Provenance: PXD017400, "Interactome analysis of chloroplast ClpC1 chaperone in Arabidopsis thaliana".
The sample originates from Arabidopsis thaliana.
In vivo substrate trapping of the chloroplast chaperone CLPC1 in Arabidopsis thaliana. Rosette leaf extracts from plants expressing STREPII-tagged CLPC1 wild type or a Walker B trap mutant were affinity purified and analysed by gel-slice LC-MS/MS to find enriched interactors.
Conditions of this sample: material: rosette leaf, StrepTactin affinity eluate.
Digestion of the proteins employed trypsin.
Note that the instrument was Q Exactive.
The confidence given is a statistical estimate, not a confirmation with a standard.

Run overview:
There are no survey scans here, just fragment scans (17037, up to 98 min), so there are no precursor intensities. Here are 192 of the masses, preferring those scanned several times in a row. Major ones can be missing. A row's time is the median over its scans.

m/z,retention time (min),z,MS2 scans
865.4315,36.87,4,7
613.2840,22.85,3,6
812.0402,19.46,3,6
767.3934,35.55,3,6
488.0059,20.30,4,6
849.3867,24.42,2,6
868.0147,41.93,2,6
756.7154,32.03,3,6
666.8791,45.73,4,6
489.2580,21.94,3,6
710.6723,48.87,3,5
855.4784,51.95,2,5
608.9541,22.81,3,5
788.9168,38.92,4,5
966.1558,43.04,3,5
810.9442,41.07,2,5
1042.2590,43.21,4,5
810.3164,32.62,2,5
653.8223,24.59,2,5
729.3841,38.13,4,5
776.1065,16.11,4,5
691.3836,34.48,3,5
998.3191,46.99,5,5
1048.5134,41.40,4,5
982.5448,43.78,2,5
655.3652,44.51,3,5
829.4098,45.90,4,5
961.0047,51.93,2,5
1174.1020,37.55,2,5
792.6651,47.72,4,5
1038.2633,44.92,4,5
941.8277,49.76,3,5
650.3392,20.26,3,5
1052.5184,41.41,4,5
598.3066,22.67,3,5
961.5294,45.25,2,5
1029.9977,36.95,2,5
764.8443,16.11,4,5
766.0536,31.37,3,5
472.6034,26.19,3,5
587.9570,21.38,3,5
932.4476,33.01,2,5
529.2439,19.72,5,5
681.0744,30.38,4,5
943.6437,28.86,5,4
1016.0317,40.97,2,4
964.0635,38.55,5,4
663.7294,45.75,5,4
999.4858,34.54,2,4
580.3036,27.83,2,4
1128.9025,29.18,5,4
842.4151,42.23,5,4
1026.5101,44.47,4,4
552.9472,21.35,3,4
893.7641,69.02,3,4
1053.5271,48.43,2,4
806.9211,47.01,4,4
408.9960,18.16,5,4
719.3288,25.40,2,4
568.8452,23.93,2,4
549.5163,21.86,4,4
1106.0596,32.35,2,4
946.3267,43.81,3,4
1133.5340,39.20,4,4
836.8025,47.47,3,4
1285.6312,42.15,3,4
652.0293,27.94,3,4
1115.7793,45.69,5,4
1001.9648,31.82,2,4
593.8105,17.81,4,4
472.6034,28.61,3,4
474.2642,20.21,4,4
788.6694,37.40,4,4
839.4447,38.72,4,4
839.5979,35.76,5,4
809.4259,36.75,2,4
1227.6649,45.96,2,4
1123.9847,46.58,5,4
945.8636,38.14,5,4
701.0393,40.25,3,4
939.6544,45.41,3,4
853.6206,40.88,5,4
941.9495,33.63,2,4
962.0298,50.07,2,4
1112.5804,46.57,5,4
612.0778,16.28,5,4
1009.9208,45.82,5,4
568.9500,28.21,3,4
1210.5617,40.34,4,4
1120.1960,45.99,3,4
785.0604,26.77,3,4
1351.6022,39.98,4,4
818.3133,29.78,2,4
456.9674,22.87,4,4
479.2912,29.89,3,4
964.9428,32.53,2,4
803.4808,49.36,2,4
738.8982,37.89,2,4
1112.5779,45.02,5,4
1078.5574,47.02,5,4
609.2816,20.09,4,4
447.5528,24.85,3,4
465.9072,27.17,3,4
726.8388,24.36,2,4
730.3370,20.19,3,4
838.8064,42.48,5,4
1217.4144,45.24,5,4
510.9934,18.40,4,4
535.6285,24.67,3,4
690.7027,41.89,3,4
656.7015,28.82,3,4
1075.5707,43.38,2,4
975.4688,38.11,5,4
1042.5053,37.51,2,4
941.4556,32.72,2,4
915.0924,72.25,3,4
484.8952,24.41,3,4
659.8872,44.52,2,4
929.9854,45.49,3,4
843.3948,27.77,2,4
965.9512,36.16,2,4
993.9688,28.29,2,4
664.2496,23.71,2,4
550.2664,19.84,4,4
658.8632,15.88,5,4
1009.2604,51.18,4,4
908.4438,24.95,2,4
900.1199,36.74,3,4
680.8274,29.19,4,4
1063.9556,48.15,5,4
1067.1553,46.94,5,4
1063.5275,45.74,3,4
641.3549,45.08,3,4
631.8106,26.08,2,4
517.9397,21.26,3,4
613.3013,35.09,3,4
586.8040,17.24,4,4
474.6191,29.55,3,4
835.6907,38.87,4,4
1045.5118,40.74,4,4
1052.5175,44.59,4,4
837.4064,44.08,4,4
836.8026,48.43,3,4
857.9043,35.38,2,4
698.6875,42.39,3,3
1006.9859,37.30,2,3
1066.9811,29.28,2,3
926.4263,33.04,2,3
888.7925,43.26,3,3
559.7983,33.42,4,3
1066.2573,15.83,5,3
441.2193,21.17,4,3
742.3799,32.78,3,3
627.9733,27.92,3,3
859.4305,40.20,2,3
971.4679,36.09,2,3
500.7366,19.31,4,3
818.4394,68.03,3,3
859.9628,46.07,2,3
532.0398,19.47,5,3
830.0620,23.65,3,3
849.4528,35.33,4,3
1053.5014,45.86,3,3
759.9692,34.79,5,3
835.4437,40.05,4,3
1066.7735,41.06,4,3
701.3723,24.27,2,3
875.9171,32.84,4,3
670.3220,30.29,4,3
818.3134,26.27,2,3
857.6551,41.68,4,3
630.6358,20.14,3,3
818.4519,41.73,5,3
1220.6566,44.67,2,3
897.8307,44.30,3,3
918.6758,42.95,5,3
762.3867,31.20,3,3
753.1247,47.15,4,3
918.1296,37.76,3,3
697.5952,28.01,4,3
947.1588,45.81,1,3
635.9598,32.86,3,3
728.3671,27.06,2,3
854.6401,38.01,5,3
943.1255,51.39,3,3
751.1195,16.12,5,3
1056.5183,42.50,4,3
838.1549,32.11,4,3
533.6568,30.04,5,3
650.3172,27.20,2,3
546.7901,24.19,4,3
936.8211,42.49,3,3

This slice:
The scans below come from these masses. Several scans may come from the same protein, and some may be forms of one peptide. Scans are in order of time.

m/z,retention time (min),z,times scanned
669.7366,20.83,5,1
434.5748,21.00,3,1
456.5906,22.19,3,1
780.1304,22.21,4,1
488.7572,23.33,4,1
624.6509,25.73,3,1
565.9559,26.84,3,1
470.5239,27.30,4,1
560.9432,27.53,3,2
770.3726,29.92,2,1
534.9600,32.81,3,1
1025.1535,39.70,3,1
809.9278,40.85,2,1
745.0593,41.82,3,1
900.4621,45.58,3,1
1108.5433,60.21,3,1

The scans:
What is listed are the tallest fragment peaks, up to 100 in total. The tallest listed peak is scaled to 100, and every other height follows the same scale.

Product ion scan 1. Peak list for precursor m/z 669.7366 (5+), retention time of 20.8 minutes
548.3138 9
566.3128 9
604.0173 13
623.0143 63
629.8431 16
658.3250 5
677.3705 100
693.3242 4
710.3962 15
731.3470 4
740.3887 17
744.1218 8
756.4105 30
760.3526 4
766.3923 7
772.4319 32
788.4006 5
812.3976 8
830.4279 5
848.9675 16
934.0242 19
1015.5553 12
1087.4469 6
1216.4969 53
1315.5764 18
Fragment assignments: y8 (772.43), y14(2+) (756.41), y16(2+) +GK (848.97), y16(3+) (566.31), y17(3+) +L (604.02), y18(2+) +G (934.02), y18(3+) (623.01), y19(2+) +Y (1015.56), y19(3+) (677.37), y20(3+) +V (710.40), b10 (1087.45), b11 +E (1216.50), b12 +V (1315.58)
Rank 1: VKNVADDDDDEVYGLGKPQKEEKPVDAATAK 90%

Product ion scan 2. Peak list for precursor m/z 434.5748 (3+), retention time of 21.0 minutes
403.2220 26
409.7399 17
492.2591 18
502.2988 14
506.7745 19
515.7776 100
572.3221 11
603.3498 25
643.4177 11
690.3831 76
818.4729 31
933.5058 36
Fragment assignments: y3 +LDR (403.22), y4 +V (502.30), y5 +T (603.35), y6 +S (690.38), y7 +K (818.47), y7(2+) (409.74), y8 +D (933.51), y9(2+) +P (515.78), y10(2+) +L (572.32), y9-H2O(2+) (506.77)
Rank 1: ASLPDKSTVLDR 99%

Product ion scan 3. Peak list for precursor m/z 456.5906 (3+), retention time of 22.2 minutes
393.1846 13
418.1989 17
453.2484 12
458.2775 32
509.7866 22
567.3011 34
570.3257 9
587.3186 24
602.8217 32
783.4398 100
Fragment assignments: y4 (458.28), y5 +E (587.32), y7 +PV (783.44), y10(2+) +DIK (570.33)
Rank 1: EVDIKPVESVPR 90%

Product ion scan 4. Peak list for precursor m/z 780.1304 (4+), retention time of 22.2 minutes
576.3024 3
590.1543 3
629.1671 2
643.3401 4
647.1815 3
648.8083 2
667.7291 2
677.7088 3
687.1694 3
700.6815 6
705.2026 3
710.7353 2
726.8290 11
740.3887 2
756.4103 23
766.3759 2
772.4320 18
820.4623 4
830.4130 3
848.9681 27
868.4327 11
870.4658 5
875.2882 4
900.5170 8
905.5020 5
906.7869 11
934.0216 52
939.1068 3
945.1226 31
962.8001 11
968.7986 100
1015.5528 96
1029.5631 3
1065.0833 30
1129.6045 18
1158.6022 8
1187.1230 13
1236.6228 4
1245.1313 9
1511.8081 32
Relative to scan 1, this peptide measures about 227.15 Da lighter. Recurring here: that scan's y8, y14(2+), y16(2+), y18(2+) and y19(2+).
Fragment assignments: y6 (576.30), y8 +PV (772.43), y9 +K (900.52), y10 +E (1029.56), y11 +E (1158.60), y14 +PQK (1511.81), y14(2+) (756.41), y15(2+) +K (820.46), y16(2+) +G (848.97), y17(2+) +L (905.50), y18(2+) +G (934.02), y19(2+) +Y (1015.55), y20(2+) +V (1065.08), y21(2+) +E (1129.60), y22(2+) +D (1187.12), y24(3+) +DD (868.43), y25(3+) +D (906.79), y26(3+) +D (945.12), y27(3+) +A (968.80)
Rank 1: NVADDDDDEVYGLGKPQKEEKPVDAATAK 99%

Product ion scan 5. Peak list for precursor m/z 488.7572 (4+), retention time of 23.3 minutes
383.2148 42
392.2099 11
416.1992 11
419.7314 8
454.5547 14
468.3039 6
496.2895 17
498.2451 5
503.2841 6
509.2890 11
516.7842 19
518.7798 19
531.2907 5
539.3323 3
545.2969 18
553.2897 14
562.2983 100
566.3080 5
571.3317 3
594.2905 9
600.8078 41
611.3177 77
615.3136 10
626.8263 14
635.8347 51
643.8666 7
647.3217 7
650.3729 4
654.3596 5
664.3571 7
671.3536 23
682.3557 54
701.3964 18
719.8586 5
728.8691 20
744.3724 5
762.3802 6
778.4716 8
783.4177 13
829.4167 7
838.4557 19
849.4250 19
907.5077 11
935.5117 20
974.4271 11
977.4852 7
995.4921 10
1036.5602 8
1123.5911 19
Fragment assignments: y4 (509.29), y6 +LR (778.47), y7 +E (907.51), y8 +E (1036.56), y8(2+) (518.78), y9 +S (1123.59), y9(2+) (562.30), y10(2+) +F (635.83), y11(2+) +A (671.35), y12(2+) +D (728.87), b4 (496.29), b5 +D (611.32), b6 +A (682.36), b7 +F (829.42), y9-H2O(2+) (553.29), y10-H2O(2+) (626.83), y12-H2O(2+) (719.86), b5-NH3 (594.29), b13-NH3(2+) (762.38), a6 (654.36)
Rank 1: RPEIDAFSEELRPHQK 99%
Probably mixed in: TFQGPPHGIQVER [z=3] - y4 (531.29), y6 (701.40), y7 (838.46), y8 (935.51)

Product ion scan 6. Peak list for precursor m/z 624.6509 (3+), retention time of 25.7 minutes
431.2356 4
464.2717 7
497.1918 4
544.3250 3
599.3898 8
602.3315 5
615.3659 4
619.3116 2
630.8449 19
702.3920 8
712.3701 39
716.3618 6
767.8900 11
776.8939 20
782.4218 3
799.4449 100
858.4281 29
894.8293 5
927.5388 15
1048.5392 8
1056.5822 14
Fragment assignments: y3 +QQR (431.24), y4 +I (544.33), y5 +A (615.37), y6 +S (702.39), y7 +P (799.44), y8 +K (927.54), y8(2+) (464.27), y9 +E (1056.58), y10(2+) +F (602.33), y11(2+) +G (630.84), y12(2+) +Y (712.37), y13(2+) +E (776.89), y14(2+) +Y (858.43), y7-NH3 (782.42), y13-H2O(2+) (767.89)
Rank 1: GVYEYGFEKPSAIQQR 99%

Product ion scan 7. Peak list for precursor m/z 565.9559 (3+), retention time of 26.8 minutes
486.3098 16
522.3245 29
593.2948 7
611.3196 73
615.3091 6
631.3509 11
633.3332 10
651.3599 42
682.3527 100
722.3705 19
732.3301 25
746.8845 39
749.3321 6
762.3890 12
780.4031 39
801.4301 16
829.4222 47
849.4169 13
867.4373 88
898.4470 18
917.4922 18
Against scan 5, this peptide measures about 256.15 Da lighter. Recurring here: scan 5's b5, b6 and b7. Moved by the same mass: scan 5's y6 to 522.32 (y4 here), y7 to 651.36 (y5 here), y8 to 780.40 (y6 here), y9 to 867.44 (y7 here).
Fragment assignments: y4 (522.32), y5 +E (651.36), y6 +E (780.40), y7 +S (867.44), b5 (611.32), b6 +A (682.35), b7 +F (829.42), b12(2+) (722.37), y6-H2O (762.39), y7-H2O (849.42), b8-H2O (898.45), a7 (801.43)
Rank 1: RPEIDAFSEELRPH 99%

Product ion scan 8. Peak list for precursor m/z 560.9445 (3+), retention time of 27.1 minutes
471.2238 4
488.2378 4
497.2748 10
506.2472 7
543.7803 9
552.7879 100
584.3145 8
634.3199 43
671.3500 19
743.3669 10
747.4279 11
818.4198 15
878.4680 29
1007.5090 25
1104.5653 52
Fragment assignments: y4 (506.25), y6 +IK (747.43), y7 +M (878.47), y8 +E (1007.51), y9 +P (1104.57), y9(2+) (552.79), y10(2+) +Y (634.32), y4-H2O (488.24), y9-H2O(2+) (543.78)
Rank 1: DGQLYPEMIKETEK 90%

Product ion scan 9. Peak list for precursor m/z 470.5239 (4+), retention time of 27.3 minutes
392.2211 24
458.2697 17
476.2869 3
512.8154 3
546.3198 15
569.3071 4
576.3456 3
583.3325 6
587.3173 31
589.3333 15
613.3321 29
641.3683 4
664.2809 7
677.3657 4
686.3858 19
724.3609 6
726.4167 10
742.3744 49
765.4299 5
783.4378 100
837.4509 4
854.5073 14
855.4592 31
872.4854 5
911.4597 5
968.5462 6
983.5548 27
Against scan 3, this peptide measures about 511.32 Da heavier. The peaks in common include that scan's y4, y5 and y7.
Fragment assignments: y4 (458.27), y5 +E (587.32), y6 +V (686.39), y7 +P (783.44), y7(2+) (392.22), y9(2+) +IK (512.82), y14(3+) (546.32), y15(3+) +E (589.33), b5 (641.37), b7 +VD (855.46), b8 +I (968.55), y5-H2O (569.31), y7-H2O (765.43), b7-H2O (837.45)
Rank 1: LELREVDIKPVESVPR 99%

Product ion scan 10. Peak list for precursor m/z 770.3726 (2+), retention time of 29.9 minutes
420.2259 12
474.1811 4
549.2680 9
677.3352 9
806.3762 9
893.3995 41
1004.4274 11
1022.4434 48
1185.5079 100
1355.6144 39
Fragment assignments: y3 +WSK (420.23), y4 +E (549.27), y6 +EQ (806.38), y7 +S (893.40), y8 +E (1022.44), y9 +Y (1185.51), y11 +GL (1355.61), y8-H2O (1004.43), int. ESEQ (474.18)
Rank 1: LAGLYESEQEWSK 99%

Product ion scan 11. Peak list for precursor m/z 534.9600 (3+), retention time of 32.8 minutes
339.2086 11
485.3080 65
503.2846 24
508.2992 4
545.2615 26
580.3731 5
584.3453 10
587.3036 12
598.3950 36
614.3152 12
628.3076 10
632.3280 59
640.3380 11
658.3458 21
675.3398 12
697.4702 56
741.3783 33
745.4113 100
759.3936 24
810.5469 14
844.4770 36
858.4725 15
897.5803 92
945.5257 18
Fragment assignments: y4 (503.28), y5 +E (632.33), y6 +L (745.41), y7 +V (844.48), y8 +T (945.53), b5 (545.26), b6 +I (658.35), b7 +T (759.39), b8 +V (858.47), y5-H2O (614.32), b6-H2O (640.34), b7-H2O (741.38)
Rank 1: ATKDEITVLENELK 90%

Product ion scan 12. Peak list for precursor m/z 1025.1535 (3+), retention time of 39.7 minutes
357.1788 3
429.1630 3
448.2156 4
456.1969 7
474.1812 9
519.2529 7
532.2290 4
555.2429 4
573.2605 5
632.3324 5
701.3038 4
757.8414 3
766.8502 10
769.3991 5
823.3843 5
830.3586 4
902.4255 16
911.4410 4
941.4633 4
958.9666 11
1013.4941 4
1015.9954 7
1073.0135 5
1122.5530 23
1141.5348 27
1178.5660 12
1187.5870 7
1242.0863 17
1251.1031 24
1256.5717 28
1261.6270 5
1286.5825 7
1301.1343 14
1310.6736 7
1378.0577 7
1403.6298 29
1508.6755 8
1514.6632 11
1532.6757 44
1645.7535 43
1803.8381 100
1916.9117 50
Fragment assignments: y4 (448.22), y5 +A (519.25), y6 +L (632.33), y7 +H (769.40), y11 (1141.53), y12 +D (1256.57), y13 +F (1403.63), y14 +E (1532.68), y14(2+) (766.85), y15 +I (1645.75), y15(2+) (823.38), y17 +SA (1803.84), y17(2+) (902.43), y18 +I (1916.91), y18(2+) (958.97), y20(2+) +DI (1073.01), y21(2+) +V (1122.55), y23(2+) +QE (1251.10), b5 (474.18), b6 +V (573.26), b7 +Q (701.30), b8 +E (830.36), y14-H2O (1514.66), y14-H2O(2+) (757.84), y22-NH3(2+) (1178.57), y23-H2O(2+) (1242.09), b6-H2O (555.24), int. EVQ (357.18)
Rank 1: SAGEEVQEVDIISAIEFDNSGNHLATGDR 99%

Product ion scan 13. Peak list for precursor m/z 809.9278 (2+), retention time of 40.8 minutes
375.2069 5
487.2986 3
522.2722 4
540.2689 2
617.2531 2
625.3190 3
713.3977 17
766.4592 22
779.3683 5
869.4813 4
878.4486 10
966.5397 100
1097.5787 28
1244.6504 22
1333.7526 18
Fragment assignments: y4 (487.30), y6 +PE (713.40), y8 +GV (869.48), y9 +P (966.54), y10 +M (1097.58), y11 +F (1244.65), b4 (375.21), b5 +F (522.27)
Rank 1: GGFLFMPGVPEAIQR 90%

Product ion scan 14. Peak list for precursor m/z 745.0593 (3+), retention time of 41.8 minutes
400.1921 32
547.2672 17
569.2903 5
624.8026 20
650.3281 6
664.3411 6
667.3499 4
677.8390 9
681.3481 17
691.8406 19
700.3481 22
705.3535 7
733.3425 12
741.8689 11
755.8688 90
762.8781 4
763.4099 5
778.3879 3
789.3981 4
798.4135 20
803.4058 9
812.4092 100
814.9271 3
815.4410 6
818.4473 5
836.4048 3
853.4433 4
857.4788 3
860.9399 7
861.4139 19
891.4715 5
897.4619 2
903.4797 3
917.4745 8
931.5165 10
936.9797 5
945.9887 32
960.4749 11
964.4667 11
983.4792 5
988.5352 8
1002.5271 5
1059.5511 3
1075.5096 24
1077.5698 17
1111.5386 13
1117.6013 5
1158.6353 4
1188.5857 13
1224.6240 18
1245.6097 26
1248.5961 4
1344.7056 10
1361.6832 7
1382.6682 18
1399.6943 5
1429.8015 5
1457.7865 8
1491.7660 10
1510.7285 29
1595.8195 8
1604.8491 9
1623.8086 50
Fragment assignments: b4 (547.27), b5 +W (733.34), b6 +Q (861.41), b7 +V (960.47), b8 +D (1075.51), b9 +L (1188.59), b10 +G (1245.61), b11 +H (1382.67), b11(2+) (691.84), b12 +Q (1510.73), b12(2+) (755.87), b13 +L (1623.81), b13(2+) (812.41), b14(2+) +P (860.94), b15(2+) +I (917.47), b16(2+) +G (945.99), b17(2+) +L (1002.53), b13-H2O(2+) (803.41), b16-H2O(2+) (936.98), a5 (705.35), a13 (1595.82)
Rank 1: VYHFWQVDLGHQLPIGLPN 99%

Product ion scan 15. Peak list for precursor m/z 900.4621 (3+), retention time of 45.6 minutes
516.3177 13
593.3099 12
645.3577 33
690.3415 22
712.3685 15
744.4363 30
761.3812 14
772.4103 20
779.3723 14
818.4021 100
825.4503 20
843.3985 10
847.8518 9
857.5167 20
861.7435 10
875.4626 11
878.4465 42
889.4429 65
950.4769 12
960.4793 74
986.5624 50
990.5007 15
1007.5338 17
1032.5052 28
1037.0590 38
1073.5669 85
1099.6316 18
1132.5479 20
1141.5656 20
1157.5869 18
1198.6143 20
Fragment assignments: y6 (690.34), y7 +A (761.38), y8 +G (818.40), y9 +A (889.44), y10 +A (960.48), y11 +L (1073.57), b7 (712.37), b8 +L (825.45), b11 +AFN (1157.59)
Rank 1: DVGQQLALAFNPEGSVLAAGAEDGTLR 90%

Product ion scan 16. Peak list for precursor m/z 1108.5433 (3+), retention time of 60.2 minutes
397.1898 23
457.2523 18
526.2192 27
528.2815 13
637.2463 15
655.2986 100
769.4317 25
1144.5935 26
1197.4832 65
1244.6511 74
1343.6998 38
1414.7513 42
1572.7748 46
Fragment assignments: y4 (457.25), y5 +A (528.28), y8 +LAG (769.43), y12 (1244.65), y13 +V (1343.70), y14 +A (1414.75), b5 (526.22), b11 (1197.48), b6-H2O (637.25)
Rank 1: [-17.0265]-QIGDEEIDENALEQALSAAVTC[+57.0215]TILAGAGPQR 90%

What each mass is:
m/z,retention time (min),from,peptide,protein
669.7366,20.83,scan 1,VKNVADDDDDEVYGLGKPQKEEKPVDAATAK,PPI1
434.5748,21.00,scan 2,ASLPDKSTVLDR,CSN4
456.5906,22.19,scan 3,EVDIKPVESVPR,OBAP1A
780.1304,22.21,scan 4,NVADDDDDEVYGLGKPQKEEKPVDAATAK,PPI1
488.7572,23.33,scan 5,RPEIDAFSEELRPHQK,CSN4
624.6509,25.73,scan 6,GVYEYGFEKPSAIQQR,EIF4A3
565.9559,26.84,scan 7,RPEIDAFSEELRPH,CSN4
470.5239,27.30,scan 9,LELREVDIKPVESVPR,OBAP1A
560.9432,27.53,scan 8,DGQLYPEMIKETEK,OBAP1A
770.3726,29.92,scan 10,LAGLYESEQEWSK,CSN4
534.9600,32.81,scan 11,ATKDEITVLENELK,PPI1
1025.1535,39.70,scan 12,SAGEEVQEVDIISAIEFDNSGNHLATGDR,PP2AB1
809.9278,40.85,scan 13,GGFLFMPGVPEAIQR,OBAP1A
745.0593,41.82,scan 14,VYHFWQVDLGHQLPIGLPN,OBAP1A
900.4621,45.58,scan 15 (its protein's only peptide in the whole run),DVGQQLALAFNPEGSVLAAGAEDGTLR,STL2P (rests on one peptide)
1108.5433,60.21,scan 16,[-17.0265]-QIGDEEIDENALEQALSAAVTC[+57.0215]TILAGAGPQR,CSN4

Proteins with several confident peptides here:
- Scans 1, 4 and 11: 3 peptides of Proton pump-interactor 1 (PPI1, O23144). These scans cover residues 274-287 and 442-472 of its 612 residues.
- Scans 2, 5, 7, 10 and 16: 5 peptides of COP9 signalosome complex subunit 4 (CSN4, Q8L5U0). These scans cover residues 102-114, 210-241 and 274-301 of its 397 residues.
- Scans 3, 8, 9, 13 and 14: 5 peptides of Oil body-associated protein 1A (OBAP1A, Q9ZVY7). These scans cover residues 121-135, 148-166, 174-187 and 223-238 of its 241 residues.